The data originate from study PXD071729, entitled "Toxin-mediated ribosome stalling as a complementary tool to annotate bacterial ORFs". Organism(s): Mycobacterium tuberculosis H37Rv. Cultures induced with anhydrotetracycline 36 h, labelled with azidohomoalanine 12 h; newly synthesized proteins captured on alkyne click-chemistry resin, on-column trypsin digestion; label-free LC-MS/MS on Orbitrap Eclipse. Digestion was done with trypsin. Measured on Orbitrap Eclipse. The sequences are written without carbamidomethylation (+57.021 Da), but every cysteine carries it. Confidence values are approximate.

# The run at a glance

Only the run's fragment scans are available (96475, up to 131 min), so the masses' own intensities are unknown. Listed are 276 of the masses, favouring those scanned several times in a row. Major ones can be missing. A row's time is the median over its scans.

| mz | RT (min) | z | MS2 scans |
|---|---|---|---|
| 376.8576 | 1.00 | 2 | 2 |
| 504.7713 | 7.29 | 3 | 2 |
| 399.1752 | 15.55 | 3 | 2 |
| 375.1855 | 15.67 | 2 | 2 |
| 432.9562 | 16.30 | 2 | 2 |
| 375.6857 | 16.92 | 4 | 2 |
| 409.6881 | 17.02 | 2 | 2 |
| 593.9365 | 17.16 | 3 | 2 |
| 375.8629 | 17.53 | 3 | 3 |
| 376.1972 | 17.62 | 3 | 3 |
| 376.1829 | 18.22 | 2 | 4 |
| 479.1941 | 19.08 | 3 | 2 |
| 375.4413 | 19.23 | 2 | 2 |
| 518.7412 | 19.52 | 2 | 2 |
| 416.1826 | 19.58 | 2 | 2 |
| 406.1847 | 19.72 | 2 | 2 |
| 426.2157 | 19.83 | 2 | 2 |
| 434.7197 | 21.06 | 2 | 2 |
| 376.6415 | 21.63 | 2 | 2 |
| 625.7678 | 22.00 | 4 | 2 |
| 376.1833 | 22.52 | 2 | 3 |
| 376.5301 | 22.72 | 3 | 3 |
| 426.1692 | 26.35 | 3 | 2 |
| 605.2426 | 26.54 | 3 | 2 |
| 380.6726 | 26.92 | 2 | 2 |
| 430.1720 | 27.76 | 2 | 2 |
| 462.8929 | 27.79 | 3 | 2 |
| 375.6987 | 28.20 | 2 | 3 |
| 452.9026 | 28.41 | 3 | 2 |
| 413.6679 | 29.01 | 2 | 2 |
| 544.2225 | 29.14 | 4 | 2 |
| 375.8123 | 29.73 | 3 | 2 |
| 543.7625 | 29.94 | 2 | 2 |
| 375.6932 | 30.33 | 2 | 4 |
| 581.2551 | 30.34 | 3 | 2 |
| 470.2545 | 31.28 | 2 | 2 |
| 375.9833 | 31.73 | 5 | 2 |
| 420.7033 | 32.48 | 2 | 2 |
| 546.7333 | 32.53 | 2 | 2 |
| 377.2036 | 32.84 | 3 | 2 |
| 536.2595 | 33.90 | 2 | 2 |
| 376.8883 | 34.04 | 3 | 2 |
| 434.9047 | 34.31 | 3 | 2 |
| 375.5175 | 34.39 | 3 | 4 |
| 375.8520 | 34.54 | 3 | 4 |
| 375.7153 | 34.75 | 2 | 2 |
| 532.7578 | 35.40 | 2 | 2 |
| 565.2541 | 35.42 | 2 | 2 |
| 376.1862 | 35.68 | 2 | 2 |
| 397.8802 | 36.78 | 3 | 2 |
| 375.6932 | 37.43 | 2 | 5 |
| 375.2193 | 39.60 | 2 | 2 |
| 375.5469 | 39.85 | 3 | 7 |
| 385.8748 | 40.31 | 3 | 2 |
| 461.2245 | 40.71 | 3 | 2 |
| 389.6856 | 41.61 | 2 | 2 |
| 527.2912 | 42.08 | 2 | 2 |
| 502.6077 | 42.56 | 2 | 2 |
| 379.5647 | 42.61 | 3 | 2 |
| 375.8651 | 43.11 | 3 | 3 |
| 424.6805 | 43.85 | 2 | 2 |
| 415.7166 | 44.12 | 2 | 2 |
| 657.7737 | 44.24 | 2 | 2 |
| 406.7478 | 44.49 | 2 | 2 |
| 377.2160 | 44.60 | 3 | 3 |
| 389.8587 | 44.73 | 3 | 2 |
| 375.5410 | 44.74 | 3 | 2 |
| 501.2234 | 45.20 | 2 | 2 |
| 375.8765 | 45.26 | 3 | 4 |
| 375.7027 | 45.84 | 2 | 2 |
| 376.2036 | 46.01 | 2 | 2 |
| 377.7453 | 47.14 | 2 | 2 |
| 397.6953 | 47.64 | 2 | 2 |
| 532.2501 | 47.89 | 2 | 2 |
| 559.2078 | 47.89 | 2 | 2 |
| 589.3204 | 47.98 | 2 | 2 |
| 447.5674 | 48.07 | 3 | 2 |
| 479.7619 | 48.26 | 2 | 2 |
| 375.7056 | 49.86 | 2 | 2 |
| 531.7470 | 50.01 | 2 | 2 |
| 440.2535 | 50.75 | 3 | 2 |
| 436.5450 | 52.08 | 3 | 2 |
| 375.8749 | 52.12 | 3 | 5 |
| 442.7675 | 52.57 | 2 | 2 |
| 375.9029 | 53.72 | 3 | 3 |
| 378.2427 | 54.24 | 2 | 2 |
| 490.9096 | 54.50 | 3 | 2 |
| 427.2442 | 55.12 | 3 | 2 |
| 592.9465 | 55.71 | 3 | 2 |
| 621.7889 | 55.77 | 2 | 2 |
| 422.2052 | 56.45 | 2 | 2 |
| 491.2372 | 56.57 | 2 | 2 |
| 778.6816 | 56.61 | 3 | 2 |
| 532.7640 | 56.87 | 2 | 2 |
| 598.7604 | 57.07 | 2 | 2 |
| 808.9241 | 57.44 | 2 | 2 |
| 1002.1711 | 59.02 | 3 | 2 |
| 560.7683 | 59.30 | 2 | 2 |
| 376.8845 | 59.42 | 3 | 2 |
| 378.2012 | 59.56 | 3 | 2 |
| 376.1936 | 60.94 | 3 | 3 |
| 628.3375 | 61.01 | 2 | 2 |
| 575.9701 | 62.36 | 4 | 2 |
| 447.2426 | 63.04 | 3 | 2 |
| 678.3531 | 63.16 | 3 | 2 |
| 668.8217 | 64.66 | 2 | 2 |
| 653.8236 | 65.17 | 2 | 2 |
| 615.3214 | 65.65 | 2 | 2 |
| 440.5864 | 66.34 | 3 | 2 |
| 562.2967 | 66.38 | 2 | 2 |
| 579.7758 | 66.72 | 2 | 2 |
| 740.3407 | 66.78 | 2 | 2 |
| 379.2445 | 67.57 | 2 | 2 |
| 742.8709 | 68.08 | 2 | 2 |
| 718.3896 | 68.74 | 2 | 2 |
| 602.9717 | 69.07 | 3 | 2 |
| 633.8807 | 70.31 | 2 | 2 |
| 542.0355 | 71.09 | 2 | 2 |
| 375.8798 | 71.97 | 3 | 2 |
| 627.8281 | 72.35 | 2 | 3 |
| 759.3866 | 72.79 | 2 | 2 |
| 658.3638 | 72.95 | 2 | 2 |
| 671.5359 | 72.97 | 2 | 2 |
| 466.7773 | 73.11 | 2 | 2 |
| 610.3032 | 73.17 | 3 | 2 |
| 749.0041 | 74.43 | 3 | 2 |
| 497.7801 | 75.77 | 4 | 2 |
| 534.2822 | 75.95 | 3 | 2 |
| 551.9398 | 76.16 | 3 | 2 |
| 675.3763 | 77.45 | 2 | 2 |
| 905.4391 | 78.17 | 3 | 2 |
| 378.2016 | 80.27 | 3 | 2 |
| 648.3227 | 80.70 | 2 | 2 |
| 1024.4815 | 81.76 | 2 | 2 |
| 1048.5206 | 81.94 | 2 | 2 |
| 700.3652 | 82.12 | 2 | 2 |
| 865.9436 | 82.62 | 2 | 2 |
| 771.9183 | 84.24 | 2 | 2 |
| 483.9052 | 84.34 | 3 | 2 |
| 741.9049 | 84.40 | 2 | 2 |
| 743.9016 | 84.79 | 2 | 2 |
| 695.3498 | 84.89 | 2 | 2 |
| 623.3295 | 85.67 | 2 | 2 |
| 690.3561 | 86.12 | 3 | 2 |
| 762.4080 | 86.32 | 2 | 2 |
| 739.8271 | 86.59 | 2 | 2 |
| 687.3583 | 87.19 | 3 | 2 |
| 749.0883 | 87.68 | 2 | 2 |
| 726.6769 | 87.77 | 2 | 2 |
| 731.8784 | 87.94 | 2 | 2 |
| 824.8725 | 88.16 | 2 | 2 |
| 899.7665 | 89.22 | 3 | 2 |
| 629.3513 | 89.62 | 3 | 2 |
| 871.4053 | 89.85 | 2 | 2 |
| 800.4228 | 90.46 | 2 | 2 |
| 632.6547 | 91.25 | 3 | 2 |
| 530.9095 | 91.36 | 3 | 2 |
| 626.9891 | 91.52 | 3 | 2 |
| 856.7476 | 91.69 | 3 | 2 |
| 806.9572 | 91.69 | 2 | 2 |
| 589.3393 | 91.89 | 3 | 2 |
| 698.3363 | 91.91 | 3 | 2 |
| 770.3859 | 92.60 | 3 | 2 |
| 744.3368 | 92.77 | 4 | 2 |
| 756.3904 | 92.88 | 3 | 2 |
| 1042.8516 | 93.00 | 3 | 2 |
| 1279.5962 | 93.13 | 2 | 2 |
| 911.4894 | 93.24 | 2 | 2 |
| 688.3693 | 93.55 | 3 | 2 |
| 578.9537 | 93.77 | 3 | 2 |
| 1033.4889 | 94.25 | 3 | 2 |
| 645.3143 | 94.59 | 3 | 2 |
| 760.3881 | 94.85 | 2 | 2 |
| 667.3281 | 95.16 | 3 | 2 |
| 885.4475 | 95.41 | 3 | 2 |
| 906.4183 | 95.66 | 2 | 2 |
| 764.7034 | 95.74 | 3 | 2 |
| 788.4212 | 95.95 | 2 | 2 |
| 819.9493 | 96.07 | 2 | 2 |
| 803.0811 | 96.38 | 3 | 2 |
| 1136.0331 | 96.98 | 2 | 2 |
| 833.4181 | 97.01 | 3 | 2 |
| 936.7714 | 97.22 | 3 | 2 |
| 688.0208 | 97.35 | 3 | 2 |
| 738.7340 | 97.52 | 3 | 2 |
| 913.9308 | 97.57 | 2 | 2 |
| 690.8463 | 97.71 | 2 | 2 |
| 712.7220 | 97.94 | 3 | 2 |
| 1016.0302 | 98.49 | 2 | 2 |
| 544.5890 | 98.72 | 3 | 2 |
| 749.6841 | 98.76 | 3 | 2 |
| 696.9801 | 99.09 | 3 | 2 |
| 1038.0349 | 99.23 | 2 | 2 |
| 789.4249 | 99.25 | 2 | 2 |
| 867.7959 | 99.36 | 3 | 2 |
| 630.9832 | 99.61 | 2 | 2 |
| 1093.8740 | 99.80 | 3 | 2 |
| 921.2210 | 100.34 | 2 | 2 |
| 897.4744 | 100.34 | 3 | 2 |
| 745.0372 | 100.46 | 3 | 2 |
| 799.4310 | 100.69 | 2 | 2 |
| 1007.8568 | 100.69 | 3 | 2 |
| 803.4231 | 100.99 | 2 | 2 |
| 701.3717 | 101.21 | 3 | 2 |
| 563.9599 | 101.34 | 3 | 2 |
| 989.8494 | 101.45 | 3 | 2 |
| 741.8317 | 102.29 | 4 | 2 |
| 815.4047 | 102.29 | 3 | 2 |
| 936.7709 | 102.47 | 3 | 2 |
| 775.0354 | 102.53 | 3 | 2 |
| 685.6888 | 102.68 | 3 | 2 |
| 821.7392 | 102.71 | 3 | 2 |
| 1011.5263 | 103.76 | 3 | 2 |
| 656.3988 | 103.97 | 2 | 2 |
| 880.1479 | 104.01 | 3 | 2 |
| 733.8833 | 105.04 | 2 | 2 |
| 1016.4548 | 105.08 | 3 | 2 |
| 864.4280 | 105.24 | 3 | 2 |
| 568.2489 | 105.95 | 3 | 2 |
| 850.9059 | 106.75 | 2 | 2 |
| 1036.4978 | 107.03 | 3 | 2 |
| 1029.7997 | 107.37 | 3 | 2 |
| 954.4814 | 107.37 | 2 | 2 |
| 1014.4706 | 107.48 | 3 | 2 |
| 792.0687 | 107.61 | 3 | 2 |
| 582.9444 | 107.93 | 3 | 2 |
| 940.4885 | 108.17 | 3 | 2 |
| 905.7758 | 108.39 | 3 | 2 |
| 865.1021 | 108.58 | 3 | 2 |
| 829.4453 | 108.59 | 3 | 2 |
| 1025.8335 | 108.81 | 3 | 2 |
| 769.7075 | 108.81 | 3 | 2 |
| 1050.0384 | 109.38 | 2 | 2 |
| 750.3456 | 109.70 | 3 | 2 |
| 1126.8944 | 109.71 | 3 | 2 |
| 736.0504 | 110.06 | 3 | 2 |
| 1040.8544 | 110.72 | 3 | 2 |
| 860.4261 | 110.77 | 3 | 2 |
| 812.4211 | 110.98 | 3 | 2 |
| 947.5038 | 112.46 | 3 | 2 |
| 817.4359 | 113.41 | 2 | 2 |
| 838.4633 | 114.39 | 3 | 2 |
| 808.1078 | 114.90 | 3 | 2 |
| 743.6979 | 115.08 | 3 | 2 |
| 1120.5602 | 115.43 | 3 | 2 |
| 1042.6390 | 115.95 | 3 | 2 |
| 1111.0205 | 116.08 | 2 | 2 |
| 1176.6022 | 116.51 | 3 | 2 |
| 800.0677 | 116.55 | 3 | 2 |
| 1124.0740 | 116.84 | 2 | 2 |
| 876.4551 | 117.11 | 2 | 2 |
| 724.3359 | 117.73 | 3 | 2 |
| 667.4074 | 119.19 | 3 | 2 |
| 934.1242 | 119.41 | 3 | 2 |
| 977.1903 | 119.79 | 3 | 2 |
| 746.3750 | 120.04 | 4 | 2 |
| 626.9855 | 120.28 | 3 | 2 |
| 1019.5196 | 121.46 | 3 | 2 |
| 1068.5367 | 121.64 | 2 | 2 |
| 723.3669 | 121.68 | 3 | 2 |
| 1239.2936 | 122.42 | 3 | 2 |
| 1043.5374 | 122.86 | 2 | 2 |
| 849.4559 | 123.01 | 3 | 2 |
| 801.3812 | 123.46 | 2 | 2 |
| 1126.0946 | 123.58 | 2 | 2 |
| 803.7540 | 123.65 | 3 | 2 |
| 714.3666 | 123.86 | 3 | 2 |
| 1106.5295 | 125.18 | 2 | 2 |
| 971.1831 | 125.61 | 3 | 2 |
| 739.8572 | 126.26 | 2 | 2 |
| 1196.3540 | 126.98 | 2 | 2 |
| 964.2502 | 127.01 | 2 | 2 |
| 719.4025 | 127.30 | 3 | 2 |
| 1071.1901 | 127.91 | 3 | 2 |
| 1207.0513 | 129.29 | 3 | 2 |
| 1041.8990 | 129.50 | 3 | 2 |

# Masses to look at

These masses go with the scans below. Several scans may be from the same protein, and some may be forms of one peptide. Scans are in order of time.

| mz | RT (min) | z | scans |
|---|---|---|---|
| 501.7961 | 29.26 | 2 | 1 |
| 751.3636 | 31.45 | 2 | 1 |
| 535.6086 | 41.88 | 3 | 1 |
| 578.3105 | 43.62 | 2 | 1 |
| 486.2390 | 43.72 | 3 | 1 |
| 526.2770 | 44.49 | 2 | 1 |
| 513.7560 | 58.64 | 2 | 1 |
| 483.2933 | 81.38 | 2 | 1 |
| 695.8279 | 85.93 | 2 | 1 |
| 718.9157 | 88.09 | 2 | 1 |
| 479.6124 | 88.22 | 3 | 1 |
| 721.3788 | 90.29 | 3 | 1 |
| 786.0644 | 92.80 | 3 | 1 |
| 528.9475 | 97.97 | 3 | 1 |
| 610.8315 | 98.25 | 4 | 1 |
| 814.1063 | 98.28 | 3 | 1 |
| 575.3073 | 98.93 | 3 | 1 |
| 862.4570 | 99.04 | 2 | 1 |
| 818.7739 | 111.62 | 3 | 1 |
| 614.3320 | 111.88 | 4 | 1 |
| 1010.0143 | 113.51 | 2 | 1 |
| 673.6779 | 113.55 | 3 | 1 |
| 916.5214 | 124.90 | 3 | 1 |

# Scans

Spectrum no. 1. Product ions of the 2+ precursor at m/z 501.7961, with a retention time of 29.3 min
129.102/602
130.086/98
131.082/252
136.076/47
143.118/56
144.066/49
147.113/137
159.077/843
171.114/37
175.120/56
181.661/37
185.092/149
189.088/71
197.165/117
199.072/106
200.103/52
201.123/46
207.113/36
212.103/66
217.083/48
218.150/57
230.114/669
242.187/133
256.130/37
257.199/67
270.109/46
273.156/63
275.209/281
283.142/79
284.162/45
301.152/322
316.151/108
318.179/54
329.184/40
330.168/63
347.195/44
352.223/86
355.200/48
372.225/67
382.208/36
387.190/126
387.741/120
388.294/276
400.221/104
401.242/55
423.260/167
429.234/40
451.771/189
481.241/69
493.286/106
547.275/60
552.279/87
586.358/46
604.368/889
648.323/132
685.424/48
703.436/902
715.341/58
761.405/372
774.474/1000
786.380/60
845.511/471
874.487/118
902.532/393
Matches:
1) KILTAEEAK | 0.90
Protein: ATP-dependent Clp protease proteolytic subunit 2 (clpP2, P9WPC3)
Annotated peaks: 147.113 [y1], 218.150 [y2], 347.195 [y3], 547.275 [y5], 648.323 [y6], 761.405 [y7], 874.487 [y8], 242.187 [b2], 129.102 [y1-H2O], 130.086 [y1-NH3], 201.123 [y2-NH3], 329.184 [y3-H2O], 330.168 [y3-NH3], 316.151 [y6-NH3^2+], 429.234 [y8-NH3^2+], 493.286 [p-NH3^2+]

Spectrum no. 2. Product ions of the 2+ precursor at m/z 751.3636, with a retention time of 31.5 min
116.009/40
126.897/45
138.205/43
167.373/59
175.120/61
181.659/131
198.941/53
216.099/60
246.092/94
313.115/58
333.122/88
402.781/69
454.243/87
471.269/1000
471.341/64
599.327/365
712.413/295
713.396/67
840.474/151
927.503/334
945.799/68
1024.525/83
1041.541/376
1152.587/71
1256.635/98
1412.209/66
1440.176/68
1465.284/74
Matches:
1) MNSQNSQIQPQAR | 0.99
Protein: ATP-dependent Clp protease proteolytic subunit 2 (clpP2, P9WPC3)
Annotated peaks: 175.120 [y1], 471.269 [y4], 599.327 [y5], 712.413 [y6], 840.474 [y7], 927.503 [y8], 1041.541 [y9], 1256.635 [y11], 246.092 [b2], 333.122 [b3], 454.243 [y4-NH3], 1024.525 [y9-NH3], 1152.587 [y10-NH3], 216.099 [SQ internal]

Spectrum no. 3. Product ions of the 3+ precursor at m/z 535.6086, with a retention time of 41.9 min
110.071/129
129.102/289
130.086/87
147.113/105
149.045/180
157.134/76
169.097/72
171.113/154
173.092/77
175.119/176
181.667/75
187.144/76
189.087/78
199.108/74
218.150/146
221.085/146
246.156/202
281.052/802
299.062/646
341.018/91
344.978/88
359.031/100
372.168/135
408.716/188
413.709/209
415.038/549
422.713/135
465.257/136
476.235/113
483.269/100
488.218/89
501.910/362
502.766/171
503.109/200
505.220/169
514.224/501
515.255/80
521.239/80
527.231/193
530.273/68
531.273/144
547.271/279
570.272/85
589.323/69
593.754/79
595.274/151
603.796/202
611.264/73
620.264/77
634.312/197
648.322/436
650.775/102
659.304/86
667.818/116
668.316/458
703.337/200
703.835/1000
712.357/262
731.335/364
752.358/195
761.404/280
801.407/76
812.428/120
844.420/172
Relative to scan 1, the neutral mass is about 602.23 Da heavier. The peaks in common include that scan's y1, y2, y5, y6 and y7. Shifted by that mass: that scan's b2 to 844.420 (b7 here).
Matches:
1) DTDRDKILTAEEAK | 0.99
Protein: ATP-dependent Clp protease proteolytic subunit 2 (clpP2, P9WPC3)
Annotated peaks: 147.113 [y1], 218.150 [y2], 476.235 [y4], 547.271 [y5], 648.322 [y6], 761.404 [y7], 731.335 [b6], 844.420 [b7], 422.713 [b7^2+], 129.102 [y1-H2O], 130.086 [y1-NH3], 413.709 [b7-H2O^2+], 189.087 [a2], 703.337 [a6]

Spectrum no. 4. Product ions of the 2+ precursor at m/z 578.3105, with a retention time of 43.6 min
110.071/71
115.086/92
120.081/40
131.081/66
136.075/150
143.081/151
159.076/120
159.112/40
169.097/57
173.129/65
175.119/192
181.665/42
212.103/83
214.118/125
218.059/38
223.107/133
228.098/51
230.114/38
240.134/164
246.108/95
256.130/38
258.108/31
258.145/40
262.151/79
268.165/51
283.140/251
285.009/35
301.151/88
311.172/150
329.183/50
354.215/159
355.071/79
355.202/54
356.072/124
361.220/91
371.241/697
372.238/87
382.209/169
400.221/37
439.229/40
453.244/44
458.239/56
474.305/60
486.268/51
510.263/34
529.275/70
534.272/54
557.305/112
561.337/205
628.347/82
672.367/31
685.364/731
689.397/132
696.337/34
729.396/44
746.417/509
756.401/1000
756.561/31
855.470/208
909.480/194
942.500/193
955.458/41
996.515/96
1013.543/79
Matches:
1) AAASVAGAADPVR | 0.99
Protein: Possible alanine rich transferase (Rv2739c, O33282)
Annotated peaks: 175.119 [y1], 371.241 [y3], 486.268 [y4], 557.305 [y5], 628.347 [y6], 685.364 [y7], 756.401 [y8], 855.470 [y9], 942.500 [y10], 1013.543 [y11], 143.081 [b2], 214.118 [b3], 301.151 [b4], 400.221 [b5], 354.215 [y3-NH3], 996.515 [y11-NH3], 283.140 [b4-H2O], 382.209 [b5-H2O], 453.244 [b6-H2O], 510.263 [b7-H2O], 115.086 [a2], 131.081 [AS-CO internal], 159.076 [AS internal], 212.103 [AAS-H2O internal], 230.114 [AAS internal], 240.134 [ASV-H2O internal], 258.108 [AAD internal], 258.145 [ASV internal], 329.183 [AASV internal]

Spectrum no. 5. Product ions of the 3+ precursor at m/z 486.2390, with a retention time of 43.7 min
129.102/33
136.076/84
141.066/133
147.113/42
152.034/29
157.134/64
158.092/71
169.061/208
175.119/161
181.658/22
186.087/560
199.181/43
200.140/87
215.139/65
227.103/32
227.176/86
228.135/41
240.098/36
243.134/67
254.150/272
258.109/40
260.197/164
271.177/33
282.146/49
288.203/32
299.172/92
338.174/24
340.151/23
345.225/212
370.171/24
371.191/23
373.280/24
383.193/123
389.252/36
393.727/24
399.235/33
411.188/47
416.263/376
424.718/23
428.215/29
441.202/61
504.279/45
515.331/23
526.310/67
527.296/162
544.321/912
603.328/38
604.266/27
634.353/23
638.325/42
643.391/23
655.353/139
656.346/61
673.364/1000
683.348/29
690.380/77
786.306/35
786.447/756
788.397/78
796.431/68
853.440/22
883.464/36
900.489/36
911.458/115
Matches:
1) M[Oxidation]RHYYSVDTIR | 0.99
Protein: Bifunctional NAD(P)H-hydrate repair enzyme Nnr (nnr, P9WF11)
Annotated peaks: 175.119 [y1], 288.203 [y2], 389.252 [y3], 504.279 [y4], 690.380 [y6], 853.440 [y7], 441.202 [b3], 604.266 [b4], 158.092 [y1-NH3], 271.177 [y2-NH3], 136.076 [Imm-Y]
Probable second peptide in the scan: ANLEQAGLR [z=2] - 186.087 [b2], 299.172 [b3], 345.225 [y3], 416.263 [y4], 428.215 [b4], 544.321 [y5], 673.364 [y6], 786.447 [y7], 900.489 [y8]

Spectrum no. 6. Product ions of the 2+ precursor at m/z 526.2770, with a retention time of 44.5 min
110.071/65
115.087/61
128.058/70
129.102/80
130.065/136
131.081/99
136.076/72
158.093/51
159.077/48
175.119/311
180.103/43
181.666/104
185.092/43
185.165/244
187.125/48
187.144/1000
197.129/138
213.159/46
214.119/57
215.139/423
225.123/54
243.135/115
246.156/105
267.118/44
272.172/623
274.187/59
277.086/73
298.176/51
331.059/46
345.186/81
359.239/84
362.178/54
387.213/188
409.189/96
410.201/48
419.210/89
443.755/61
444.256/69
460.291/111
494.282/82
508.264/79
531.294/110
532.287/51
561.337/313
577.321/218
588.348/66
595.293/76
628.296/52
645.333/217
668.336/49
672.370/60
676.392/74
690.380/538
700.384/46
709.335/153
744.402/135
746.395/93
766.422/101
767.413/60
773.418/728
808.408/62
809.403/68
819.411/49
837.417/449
Matches:
1) TLM[Oxidation]ETTLAR | 0.99
Protein: ATP-dependent Clp protease proteolytic subunit 2 (clpP2, P9WPC3)
Annotated peaks: 175.119 [y1], 246.156 [y2], 359.239 [y3], 460.291 [y4], 561.337 [y5], 690.380 [y6], 837.417 [y7], 419.210 [y7^2+], 215.139 [b2], 362.178 [b3], 158.093 [y1-NH3], 672.370 [y6-H2O], 773.418 [y7-CH4SO], 819.411 [y7-H2O], 387.213 [y7-CH4SO^2+], 410.201 [y7-H2O^2+], 197.129 [b2-H2O], 298.176 [b3-CH4SO], 187.144 [a2], 277.086 [M[Oxidation]E internal]

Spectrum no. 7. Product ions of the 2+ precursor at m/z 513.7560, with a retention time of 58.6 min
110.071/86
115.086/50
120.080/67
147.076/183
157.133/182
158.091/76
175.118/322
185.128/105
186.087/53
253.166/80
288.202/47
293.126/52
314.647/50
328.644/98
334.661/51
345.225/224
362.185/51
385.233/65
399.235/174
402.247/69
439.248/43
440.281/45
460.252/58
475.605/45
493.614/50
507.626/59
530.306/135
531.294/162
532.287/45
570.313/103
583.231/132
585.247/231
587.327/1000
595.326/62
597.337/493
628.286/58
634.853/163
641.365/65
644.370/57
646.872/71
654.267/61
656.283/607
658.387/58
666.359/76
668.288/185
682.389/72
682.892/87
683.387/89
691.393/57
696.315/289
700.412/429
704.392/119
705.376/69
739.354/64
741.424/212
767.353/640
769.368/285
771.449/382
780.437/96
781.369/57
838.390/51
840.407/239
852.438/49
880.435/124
Matches:
1) VCHDALALAG | 0.90
Protein: Possible alanine rich transferase (Rv2739c, O33282)
Annotated peaks: 147.076 [y2], 583.231 [b5], 696.315 [b6], 767.353 [b7], 880.435 [b8], 739.354 [a7], 852.438 [a8], 110.071 [Imm-H]

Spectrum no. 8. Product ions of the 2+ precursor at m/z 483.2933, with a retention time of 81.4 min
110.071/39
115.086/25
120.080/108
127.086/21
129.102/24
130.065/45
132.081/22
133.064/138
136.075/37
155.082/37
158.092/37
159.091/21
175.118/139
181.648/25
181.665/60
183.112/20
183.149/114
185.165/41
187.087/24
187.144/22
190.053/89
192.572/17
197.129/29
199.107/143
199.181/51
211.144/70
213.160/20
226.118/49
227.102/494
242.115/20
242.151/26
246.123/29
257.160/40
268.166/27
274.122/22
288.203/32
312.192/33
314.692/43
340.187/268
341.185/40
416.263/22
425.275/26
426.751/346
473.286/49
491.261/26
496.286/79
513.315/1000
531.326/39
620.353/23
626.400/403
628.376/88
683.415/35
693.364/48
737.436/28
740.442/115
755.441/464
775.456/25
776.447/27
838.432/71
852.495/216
Matches:
1) LPEIPQLR | 0.99
Protein: Putative diacyglycerol O-acyltransferase Rv1425 (Rv1425, P9WKC1)
Annotated peaks: 175.118 [y1], 288.203 [y2], 416.263 [y3], 513.315 [y4], 257.160 [y4^2+], 626.400 [y5], 755.441 [y6], 852.495 [y7], 426.751 [y7^2+], 211.144 [b2], 340.187 [b3], 158.092 [y1-NH3], 496.286 [y4-NH3], 737.436 [y6-H2O], 183.149 [a2], 312.192 [a3], 199.107 [PE-CO internal], 226.118 [PQ internal], 227.102 [PE internal], 242.151 [QL internal]

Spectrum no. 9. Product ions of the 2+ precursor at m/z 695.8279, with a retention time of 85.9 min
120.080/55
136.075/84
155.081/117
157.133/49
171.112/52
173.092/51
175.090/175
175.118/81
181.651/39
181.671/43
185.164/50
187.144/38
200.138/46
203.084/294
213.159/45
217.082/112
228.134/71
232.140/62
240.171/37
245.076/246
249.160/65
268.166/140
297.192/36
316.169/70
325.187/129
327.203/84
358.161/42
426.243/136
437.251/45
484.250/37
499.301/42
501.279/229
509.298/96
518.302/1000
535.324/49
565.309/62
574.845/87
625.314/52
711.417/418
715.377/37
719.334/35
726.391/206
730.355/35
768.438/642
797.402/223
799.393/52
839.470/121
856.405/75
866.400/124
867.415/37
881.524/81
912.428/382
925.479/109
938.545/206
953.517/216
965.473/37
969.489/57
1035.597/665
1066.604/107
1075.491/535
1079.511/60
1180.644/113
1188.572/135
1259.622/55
Matches:
1) MAIYDTMQYVR | 0.99
Protein: ATP-dependent Clp protease proteolytic subunit 2 (clpP2, P9WPC3)
Annotated peaks: 175.118 [y1], 437.251 [y3], 565.309 [y4], 797.402 [y6], 912.428 [y7], 1075.491 [y8], 1188.572 [y9], 1259.622 [y10], 203.084 [b2], 316.169 [b3], 175.090 [a2], 136.075 [Imm-Y]

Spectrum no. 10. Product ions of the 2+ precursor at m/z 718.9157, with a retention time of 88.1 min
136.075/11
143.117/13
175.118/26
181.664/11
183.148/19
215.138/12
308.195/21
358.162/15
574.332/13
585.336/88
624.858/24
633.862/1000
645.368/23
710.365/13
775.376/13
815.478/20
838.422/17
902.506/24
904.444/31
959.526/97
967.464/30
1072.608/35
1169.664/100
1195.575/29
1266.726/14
Matches:
1) GLPPIGSGLAAGTGIR | 0.99
Protein: Possible alanine rich transferase (Rv2739c, O33282)
Annotated peaks: 175.118 [y1], 574.332 [y6], 645.368 [y7], 815.478 [y9], 902.506 [y10], 959.526 [y11], 1072.608 [y12], 1169.664 [y13], 585.336 [y13^2+], 1266.726 [y14], 633.862 [y14^2+], 624.858 [y14-H2O^2+], 143.117 [a2], 308.195 [LPP internal]

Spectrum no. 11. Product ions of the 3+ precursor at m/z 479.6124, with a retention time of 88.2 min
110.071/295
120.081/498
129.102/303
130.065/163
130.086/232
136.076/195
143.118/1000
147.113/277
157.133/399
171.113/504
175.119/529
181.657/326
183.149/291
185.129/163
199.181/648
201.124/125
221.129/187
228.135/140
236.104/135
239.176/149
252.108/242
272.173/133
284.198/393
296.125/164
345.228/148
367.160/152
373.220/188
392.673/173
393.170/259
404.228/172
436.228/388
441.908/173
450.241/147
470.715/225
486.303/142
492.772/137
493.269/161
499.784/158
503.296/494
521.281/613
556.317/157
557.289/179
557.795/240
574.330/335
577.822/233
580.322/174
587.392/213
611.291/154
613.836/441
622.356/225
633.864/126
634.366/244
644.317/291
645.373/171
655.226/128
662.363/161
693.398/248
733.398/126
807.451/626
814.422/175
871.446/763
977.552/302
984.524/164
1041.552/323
Same neutral mass as scan 10, in a different charge state and at about the same time. Recurring here: scan 10's y1, y6, y7 and y14^2+.
Matches:
1) GLPPIGSGLAAGTGIR | 0.90
Protein: Possible alanine rich transferase (Rv2739c, O33282)
Annotated peaks: 175.119 [y1], 345.228 [y3], 503.296 [y5], 574.330 [y6], 645.373 [y7], 633.864 [y14^2+], 171.113 [b2], 622.356 [b7], 556.317 [y6-H2O], 143.118 [a2]

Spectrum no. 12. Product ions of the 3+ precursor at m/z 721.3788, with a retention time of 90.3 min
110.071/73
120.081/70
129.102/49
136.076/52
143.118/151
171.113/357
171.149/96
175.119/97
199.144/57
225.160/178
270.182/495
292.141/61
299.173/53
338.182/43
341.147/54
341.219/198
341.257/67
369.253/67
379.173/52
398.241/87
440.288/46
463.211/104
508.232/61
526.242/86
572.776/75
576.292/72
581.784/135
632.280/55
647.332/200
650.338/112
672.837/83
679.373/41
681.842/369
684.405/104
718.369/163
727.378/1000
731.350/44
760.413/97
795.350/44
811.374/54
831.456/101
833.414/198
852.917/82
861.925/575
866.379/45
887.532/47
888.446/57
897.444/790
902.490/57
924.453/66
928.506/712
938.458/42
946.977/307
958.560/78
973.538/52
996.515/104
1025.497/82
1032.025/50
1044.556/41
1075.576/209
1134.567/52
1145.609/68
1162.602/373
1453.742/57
Matches:
1) VAVVAGPDPGHSFPAIALCQR | 0.99
Protein: Possible alanine rich transferase (Rv2739c, O33282)
Annotated peaks: 175.119 [y1], 463.211 [y3], 576.292 [y4], 647.332 [y5], 760.413 [y6], 831.456 [y7], 928.506 [y8], 1075.576 [y9], 1162.602 [y10], 650.338 [y11^2+], 1453.742 [y13], 727.378 [y13^2+], 833.414 [y15^2+], 861.925 [y16^2+], 897.444 [y17^2+], 946.977 [y18^2+], 996.515 [y19^2+], 1032.025 [y20^2+], 171.113 [b2], 270.182 [b3], 369.253 [b4], 440.288 [b5], 718.369 [y13-H2O^2+], 852.917 [y16-H2O^2+], 888.446 [y17-H2O^2+], 938.458 [y18-NH3^2+], 143.118 [a2], 341.257 [a4], 171.149 [VV-CO internal], 199.144 [VV internal], 292.141 [PGH internal], 341.147 [AGPD internal], 341.219 [AVVA internal], 379.173 [PGHS internal], 526.242 [PGHSF internal], 110.071 [Imm-H], 120.081 [Imm-F]

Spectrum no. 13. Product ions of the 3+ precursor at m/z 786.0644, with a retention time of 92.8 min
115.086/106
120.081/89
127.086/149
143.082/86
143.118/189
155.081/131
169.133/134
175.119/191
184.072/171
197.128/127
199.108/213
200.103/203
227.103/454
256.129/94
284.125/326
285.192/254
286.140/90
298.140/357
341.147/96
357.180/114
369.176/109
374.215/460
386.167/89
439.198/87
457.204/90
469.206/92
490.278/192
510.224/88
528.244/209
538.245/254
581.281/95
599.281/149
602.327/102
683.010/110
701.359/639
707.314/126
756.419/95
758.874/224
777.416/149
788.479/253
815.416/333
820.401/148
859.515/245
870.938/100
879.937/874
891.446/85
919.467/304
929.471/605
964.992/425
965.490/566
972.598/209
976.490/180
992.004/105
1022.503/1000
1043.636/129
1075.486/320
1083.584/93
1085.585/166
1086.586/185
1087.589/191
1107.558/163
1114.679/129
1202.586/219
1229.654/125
Matches:
1) AAGIDAVELDGLAATDRDLDAGAR | 0.99
Protein: Possible alanine rich transferase (Rv2739c, O33282)
Annotated peaks: 175.119 [y1], 374.215 [y4], 602.327 [y6], 701.359 [y14^2+], 758.874 [y15^2+], 815.416 [y16^2+], 879.937 [y17^2+], 929.471 [y18^2+], 964.992 [y19^2+], 1022.503 [y20^2+], 1107.558 [y22^2+], 143.082 [b2], 200.103 [b3], 870.938 [y17-H2O^2+], 115.086 [a2], 286.140 [GID internal], 357.180 [AGID internal], 965.490 [y19^2+ iso1]

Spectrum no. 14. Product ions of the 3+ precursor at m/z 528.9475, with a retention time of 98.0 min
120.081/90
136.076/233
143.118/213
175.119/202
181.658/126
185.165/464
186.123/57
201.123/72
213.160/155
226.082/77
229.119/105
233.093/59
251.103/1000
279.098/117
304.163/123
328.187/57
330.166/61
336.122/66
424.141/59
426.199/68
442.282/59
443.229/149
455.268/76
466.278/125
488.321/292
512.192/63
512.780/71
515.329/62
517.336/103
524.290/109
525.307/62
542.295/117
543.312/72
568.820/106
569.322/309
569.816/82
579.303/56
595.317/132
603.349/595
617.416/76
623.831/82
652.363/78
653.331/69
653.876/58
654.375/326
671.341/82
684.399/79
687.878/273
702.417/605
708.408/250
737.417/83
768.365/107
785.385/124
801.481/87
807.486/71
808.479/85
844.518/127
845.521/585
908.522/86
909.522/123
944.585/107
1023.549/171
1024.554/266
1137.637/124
Matches:
1) DYGIIDTVLEYRK | 0.99
Protein: ATP-dependent Clp protease proteolytic subunit 2 (clpP2, P9WPC3)
Annotated peaks: 466.278 [y3], 595.317 [y4], 708.408 [y5], 807.486 [y6], 908.522 [y7], 1023.549 [y8], 568.820 [y9^2+], 653.876 [y11^2+], 279.098 [b2], 336.122 [b3], 251.103 [a2], 330.166 [IDT internal], 136.076 [Imm-Y]
Probable second peptide in the scan: QATAAVENVVDTIVR [z=3] - 175.119 [y1], 443.229 [b5], 488.321 [y4], 542.295 [b6], 603.349 [y5], 671.341 [b7], 702.417 [y6], 785.385 [b8], 801.481 [y7]

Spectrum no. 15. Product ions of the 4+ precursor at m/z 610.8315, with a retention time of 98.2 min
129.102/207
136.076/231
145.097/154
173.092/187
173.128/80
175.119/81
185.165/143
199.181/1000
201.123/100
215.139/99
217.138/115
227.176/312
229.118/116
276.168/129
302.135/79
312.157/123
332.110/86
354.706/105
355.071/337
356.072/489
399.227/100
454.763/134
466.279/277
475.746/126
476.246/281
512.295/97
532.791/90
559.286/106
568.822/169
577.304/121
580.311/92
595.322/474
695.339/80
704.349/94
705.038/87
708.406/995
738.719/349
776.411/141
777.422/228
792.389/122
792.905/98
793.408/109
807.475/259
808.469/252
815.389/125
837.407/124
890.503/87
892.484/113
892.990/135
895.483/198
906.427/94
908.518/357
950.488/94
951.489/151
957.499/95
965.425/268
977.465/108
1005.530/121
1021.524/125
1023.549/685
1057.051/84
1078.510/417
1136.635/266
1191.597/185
Against scan 14, the neutral mass is about 855.48 Da heavier. Recurring here: scan 14's y3, y4, y5, y6, y7, y8 and y9^2+. Moved by the same mass: scan 14's b3 to 1191.597 (b11 here).
Matches:
1) ILTAEEAKDYGIIDTVLEYRK | 0.99
Protein: ATP-dependent Clp protease proteolytic subunit 2 (clpP2, P9WPC3)
Annotated peaks: 466.279 [y3], 595.322 [y4], 708.406 [y5], 354.706 [y5^2+], 807.475 [y6], 908.518 [y7], 454.763 [y7^2+], 1023.549 [y8], 1136.635 [y9], 568.822 [y9^2+], 892.484 [y15^2+], 1021.524 [y17^2+], 1057.051 [y18^2+], 705.038 [y18^3+], 738.719 [y19^3+], 776.411 [y20^3+], 227.176 [b2], 1191.597 [b11], 129.102 [y1-H2O], 1005.530 [y8-H2O], 199.181 [a2], 145.097 [TA-CO internal], 173.092 [TA internal], 173.128 [TV-CO internal], 201.123 [TV internal], 215.139 [LT internal], 229.118 [ID internal], 302.135 [TAE internal], 399.227 [GIID internal], 136.076 [Imm-Y], 892.990 [y15^2+ iso1]

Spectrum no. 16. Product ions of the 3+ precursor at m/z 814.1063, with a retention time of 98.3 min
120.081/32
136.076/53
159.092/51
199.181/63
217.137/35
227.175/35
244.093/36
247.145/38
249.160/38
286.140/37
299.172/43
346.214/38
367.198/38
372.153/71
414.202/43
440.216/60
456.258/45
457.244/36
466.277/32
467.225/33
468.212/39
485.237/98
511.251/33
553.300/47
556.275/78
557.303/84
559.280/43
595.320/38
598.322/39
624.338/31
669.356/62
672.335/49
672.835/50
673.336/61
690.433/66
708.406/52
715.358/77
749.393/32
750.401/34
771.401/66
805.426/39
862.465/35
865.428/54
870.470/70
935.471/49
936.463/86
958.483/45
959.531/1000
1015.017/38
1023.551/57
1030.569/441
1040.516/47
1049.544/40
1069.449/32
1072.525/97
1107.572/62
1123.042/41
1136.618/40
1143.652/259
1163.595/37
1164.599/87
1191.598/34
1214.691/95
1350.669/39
Same neutral mass as scan 15, at another charge and at about the same time. Shared peaks include that scan's b2, b11, y3, y4, y5, y8 and y9.
Matches:
1) ILTAEEAKDYGIIDTVLEYRK | 0.90
Protein: ATP-dependent Clp protease proteolytic subunit 2 (clpP2, P9WPC3)
Annotated peaks: 466.277 [y3], 595.320 [y4], 708.406 [y5], 1023.551 [y8], 1136.618 [y9], 1107.572 [y19^2+], 227.175 [b2], 1191.598 [b11], 559.280 [b10-NH3^2+], 199.181 [a2], 1163.595 [a11], 136.076 [Imm-Y]
Probable second peptide in the scan: LGDQALAPGDVFLVGR [z=2] - 286.140 [b3], 414.202 [b4], 485.237 [b5], 598.322 [b6], 669.356 [b7], 690.433 [y6], 959.531 [y9], 1030.569 [y10], 1143.652 [y11], 1214.691 [y12]

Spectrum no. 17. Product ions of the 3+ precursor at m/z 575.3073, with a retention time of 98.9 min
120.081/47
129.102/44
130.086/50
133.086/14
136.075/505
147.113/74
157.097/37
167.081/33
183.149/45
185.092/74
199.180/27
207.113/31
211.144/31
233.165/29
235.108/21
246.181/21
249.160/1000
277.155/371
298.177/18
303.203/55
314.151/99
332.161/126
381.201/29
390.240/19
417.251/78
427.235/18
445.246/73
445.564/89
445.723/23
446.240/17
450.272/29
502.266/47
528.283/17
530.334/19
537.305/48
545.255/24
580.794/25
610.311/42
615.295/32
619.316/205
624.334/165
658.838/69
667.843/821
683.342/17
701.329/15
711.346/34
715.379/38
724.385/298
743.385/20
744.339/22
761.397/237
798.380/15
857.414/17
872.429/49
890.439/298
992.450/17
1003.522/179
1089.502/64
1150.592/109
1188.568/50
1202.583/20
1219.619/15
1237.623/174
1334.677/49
Matches:
1) YILPSFIEHSSFGVK | 0.99
Protein: ATP-dependent Clp protease proteolytic subunit 2 (clpP2, P9WPC3)
Annotated peaks: 147.113 [y1], 246.181 [y2], 303.203 [y3], 450.272 [y4], 537.305 [y5], 624.334 [y6], 761.397 [y7], 381.201 [y7^2+], 890.439 [y8], 445.723 [y8^2+], 1003.522 [y9], 502.266 [y9^2+], 1150.592 [y10], 1237.623 [y11], 619.316 [y11^2+], 1334.677 [y12], 667.843 [y12^2+], 445.564 [y12^3+], 724.385 [y13^2+], 277.155 [b2], 390.240 [b3], 129.102 [y1-H2O], 130.086 [y1-NH3], 743.385 [y7-H2O], 872.429 [y8-H2O], 1219.619 [y11-H2O], 610.311 [y11-H2O^2+], 658.838 [y12-H2O^2+], 715.379 [y13-H2O^2+], 249.160 [a2], 157.097 [GV internal], 167.081 [PS-H2O internal], 183.149 [LP-CO internal], 185.092 [PS internal], 207.113 [SF-CO internal], 211.144 [LP internal], 235.108 [SF internal], 298.177 [LPS internal], 314.151 [PSF-H2O internal], 332.161 [PSF internal], 445.246 [LPSF internal], 711.346 [PSFIEH internal], 120.081 [Imm-F], 136.075 [Imm-Y]

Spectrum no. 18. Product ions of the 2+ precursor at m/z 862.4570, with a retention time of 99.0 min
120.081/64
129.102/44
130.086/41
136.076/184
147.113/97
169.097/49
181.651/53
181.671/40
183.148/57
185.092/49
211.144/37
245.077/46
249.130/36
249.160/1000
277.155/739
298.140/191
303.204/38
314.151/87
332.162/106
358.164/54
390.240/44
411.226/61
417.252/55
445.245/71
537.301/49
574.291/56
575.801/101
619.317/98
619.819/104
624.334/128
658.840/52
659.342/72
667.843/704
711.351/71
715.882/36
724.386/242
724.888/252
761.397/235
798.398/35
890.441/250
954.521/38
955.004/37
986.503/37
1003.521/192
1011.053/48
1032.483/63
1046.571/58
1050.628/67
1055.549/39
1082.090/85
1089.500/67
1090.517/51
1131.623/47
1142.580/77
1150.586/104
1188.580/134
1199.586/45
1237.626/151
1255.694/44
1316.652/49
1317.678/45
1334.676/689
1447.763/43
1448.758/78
The same neutral mass as scan 17, at another charge and at about the same time. Shared peaks include scan 17's y8, y9, y10, y11, y11^2+, y12, y12^2+ and y13^2+.
Matches:
1) YILPSFIEHSSFGVK | 0.99
Protein: ATP-dependent Clp protease proteolytic subunit 2 (clpP2, P9WPC3)
Annotated peaks: 147.113 [y1], 303.204 [y3], 537.301 [y5], 624.334 [y6], 761.397 [y7], 890.441 [y8], 1003.521 [y9], 1150.586 [y10], 575.801 [y10^2+], 1237.626 [y11], 619.317 [y11^2+], 1334.676 [y12], 667.843 [y12^2+], 1447.763 [y13], 724.386 [y13^2+], 277.155 [b2], 390.240 [b3], 129.102 [y1-H2O], 130.086 [y1-NH3], 986.503 [y9-NH3], 1316.652 [y12-H2O], 658.840 [y12-H2O^2+], 249.160 [a2], 183.148 [LP-CO internal], 185.092 [PS internal], 211.144 [LP internal], 314.151 [PSF-H2O internal], 332.162 [PSF internal], 445.245 [LPSF internal], 574.291 [PSFIE internal], 711.351 [PSFIEH internal], 120.081 [Imm-F], 136.076 [Imm-Y], 619.819 [y11^2+ iso1], 659.342 [y12-H2O^2+ iso1], 724.888 [y13^2+ iso1]

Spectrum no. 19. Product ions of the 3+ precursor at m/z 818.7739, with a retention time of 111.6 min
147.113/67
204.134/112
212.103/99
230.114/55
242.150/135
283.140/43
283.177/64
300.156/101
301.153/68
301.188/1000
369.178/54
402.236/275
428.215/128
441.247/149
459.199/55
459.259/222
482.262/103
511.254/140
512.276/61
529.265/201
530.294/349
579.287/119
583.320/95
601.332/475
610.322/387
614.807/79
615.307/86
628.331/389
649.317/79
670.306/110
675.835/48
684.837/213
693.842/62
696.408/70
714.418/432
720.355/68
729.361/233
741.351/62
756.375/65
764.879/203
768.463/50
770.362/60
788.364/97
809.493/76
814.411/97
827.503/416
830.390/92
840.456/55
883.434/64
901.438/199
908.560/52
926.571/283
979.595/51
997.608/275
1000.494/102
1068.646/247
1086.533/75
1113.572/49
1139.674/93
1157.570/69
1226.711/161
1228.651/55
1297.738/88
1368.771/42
Matches:
1) ADIQTVCLGQAASAAAVLLAAGTPGK | 0.99
Protein: ATP-dependent Clp protease proteolytic subunit 2 (clpP2, P9WPC3)
Annotated peaks: 147.113 [y1], 204.134 [y2], 301.188 [y3], 402.236 [y4], 459.259 [y5], 530.294 [y6], 601.332 [y7], 714.418 [y8], 827.503 [y9], 926.571 [y10], 997.608 [y11], 1068.646 [y12], 1139.674 [y13], 1226.711 [y14], 1297.738 [y15], 300.156 [b3], 428.215 [b4], 529.265 [b5], 628.331 [b6], 788.364 [b7], 901.438 [b8], 1086.533 [b10], 1157.570 [b11], 283.177 [y3-H2O], 441.247 [y5-H2O], 583.320 [y7-H2O], 696.408 [y8-H2O], 809.493 [y9-H2O], 908.560 [y10-H2O], 979.595 [y11-H2O], 511.254 [b5-H2O], 610.322 [b6-H2O], 770.362 [b7-H2O], 883.434 [b8-H2O], 212.103 [QT-H2O internal], 230.114 [QT internal], 242.150 [IQ internal], 301.153 [AASA internal]

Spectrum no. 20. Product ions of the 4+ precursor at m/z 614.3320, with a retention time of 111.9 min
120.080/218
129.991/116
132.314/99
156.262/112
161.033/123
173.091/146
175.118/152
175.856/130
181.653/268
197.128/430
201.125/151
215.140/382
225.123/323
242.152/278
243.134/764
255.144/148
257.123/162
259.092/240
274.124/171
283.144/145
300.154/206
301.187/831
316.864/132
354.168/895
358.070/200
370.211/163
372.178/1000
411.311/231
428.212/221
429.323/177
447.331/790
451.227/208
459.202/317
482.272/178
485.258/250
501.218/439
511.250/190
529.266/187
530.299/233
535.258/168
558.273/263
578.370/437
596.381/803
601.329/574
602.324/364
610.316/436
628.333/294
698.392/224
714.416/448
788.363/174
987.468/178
The same neutral mass as scan 19, at another charge and at about the same time. Shared peaks include that scan's b4, b5, b6, b7, y3, y6, y7 and y8.
Matches:
1) ADIQTVCLGQAASAAAVLLAAGTPGK | 0.90
Protein: ATP-dependent Clp protease proteolytic subunit 2 (clpP2, P9WPC3)
Annotated peaks: 301.187 [y3], 530.299 [y6], 601.329 [y7], 714.416 [y8], 300.154 [b3], 428.212 [b4], 529.266 [b5], 628.333 [b6], 788.363 [b7], 511.250 [b5-H2O], 610.316 [b6-H2O], 242.152 [AAV internal], 257.123 [GQA internal], 370.211 [LGQA internal], 459.202 [CLGQ internal]

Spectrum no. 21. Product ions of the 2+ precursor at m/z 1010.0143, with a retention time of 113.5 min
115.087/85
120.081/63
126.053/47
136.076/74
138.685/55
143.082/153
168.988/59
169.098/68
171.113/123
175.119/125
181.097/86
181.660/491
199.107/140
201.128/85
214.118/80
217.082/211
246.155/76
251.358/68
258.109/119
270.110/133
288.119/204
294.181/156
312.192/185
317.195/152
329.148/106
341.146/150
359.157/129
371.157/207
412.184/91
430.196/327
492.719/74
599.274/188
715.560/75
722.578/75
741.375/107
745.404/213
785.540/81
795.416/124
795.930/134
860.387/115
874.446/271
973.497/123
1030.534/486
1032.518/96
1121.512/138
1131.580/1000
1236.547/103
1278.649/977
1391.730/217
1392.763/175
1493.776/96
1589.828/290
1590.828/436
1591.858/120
Matches:
1) AAADTPTLFTGVEWLEAAR | 0.99
Protein: Possible alanine rich transferase (Rv2739c, O33282)
Annotated peaks: 175.119 [y1], 246.155 [y2], 317.195 [y3], 745.404 [y6], 874.446 [y7], 973.497 [y8], 1030.534 [y9], 1131.580 [y10], 1278.649 [y11], 1391.730 [y12], 1589.828 [y14], 795.416 [y14^2+], 143.082 [b2], 214.118 [b3], 329.148 [b4], 430.196 [b5], 741.375 [b8], 412.184 [b5-H2O], 115.087 [a2], 171.113 [TP-CO internal], 181.097 [TP-H2O internal], 199.107 [TP internal], 217.082 [DT internal], 258.109 [AAD internal], 270.110 [ADT-H2O internal], 288.119 [ADT internal], 294.181 [PTL-H2O internal], 312.192 [PTL internal], 359.157 [AADT internal], 120.081 [Imm-F], 1590.828 [y14 iso1]

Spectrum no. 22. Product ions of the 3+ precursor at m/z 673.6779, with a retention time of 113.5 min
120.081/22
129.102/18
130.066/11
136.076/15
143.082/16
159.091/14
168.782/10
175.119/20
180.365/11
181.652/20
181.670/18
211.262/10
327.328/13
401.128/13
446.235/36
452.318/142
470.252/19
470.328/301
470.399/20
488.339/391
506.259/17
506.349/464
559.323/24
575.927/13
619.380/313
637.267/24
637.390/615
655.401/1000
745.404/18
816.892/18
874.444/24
Same neutral mass as scan 21, at another charge and at about the same time. Shared peaks include scan 21's b2, y1, y6 and y7.
Matches:
1) AAADTPTLFTGVEWLEAAR | 0.90
Protein: Possible alanine rich transferase (Rv2739c, O33282)
Annotated peaks: 175.119 [y1], 446.235 [y4], 559.323 [y5], 745.404 [y6], 874.444 [y7], 143.082 [b2], 120.081 [Imm-F], 159.091 [Imm-W]

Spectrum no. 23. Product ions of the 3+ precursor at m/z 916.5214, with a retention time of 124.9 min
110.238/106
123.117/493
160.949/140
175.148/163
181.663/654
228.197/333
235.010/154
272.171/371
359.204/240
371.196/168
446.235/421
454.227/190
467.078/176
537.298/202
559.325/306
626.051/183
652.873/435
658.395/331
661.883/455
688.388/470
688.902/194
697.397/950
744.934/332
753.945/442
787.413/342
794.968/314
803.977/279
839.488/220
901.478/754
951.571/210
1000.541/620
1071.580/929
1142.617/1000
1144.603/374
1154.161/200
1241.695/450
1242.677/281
Matches:
1) QGSAVLIRPLTADALVAAVNEVLSSPR | 0.90
Protein: Possible alanine rich transferase (Rv2739c, O33282)
Annotated peaks: 272.171 [y2], 359.204 [y3], 446.235 [y4], 559.325 [y5], 658.395 [y6], 901.478 [y8], 1000.541 [y9], 1071.580 [y10], 1142.617 [y11], 1241.695 [y12], 661.883 [b13^2+], 697.397 [b14^2+], 753.945 [b15^2+], 652.873 [b13-H2O^2+], 688.388 [b14-H2O^2+], 744.934 [b15-H2O^2+], 794.968 [b16-NH3^2+], 371.196 [ADAL internal]

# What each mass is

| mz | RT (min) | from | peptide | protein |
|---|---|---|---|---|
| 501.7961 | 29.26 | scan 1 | KILTAEEAK | clpP2 |
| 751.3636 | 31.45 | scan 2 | MNSQNSQIQPQAR | clpP2 |
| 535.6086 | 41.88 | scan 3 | DTDRDKILTAEEAK | clpP2 |
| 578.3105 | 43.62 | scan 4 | AAASVAGAADPVR | Possible alanine rich transferase (O33282) |
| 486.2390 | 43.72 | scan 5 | M[Oxidation]RHYYSVDTIR | nnr |
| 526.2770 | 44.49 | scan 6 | TLM[Oxidation]ETTLAR | clpP2 |
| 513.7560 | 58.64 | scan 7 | VCHDALALAG | Possible alanine rich transferase (O33282) |
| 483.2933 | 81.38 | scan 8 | LPEIPQLR | Rv1425 |
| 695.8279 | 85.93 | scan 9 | MAIYDTMQYVR | clpP2 |
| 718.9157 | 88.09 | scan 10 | GLPPIGSGLAAGTGIR | Possible alanine rich transferase (O33282) |
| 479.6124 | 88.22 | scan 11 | GLPPIGSGLAAGTGIR | Possible alanine rich transferase (O33282) |
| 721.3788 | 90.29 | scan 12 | VAVVAGPDPGHSFPAIALCQR | Possible alanine rich transferase (O33282) |
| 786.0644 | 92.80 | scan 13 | AAGIDAVELDGLAATDRDLDAGAR | Possible alanine rich transferase (O33282) |
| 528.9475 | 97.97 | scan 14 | DYGIIDTVLEYRK | clpP2 |
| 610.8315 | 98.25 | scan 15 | ILTAEEAKDYGIIDTVLEYRK | clpP2 |
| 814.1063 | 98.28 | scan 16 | ILTAEEAKDYGIIDTVLEYRK | clpP2 |
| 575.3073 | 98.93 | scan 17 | YILPSFIEHSSFGVK | clpP2 |
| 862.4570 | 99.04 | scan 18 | YILPSFIEHSSFGVK | clpP2 |
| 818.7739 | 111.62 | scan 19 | ADIQTVCLGQAASAAAVLLAAGTPGK | clpP2 |
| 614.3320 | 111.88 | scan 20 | ADIQTVCLGQAASAAAVLLAAGTPGK | clpP2 |
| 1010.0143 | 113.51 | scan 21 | AAADTPTLFTGVEWLEAAR | Possible alanine rich transferase (O33282) |
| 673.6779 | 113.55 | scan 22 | AAADTPTLFTGVEWLEAAR | Possible alanine rich transferase (O33282) |
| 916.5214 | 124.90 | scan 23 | QGSAVLIRPLTADALVAAVNEVLSSPR | Possible alanine rich transferase (O33282) |

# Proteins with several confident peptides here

- Scans 1, 2, 3, 6, 9, 14, 15, 16, 17, 18, 19 and 20: 9 peptides of ATP-dependent Clp protease proteolytic subunit 2 (clpP2, P9WPC3). These scans cover residues 1-28, 87-123, 162-170 and 182-208 of its 214 residues.
- Scans 4, 7, 10, 11, 12, 13, 21, 22 and 23: 7 peptides of Possible alanine rich transferase (Rv2739c, O33282). These scans cover residues 3-23, 26-68, 126-141, 332-358 and 366-388 of its 388 residues.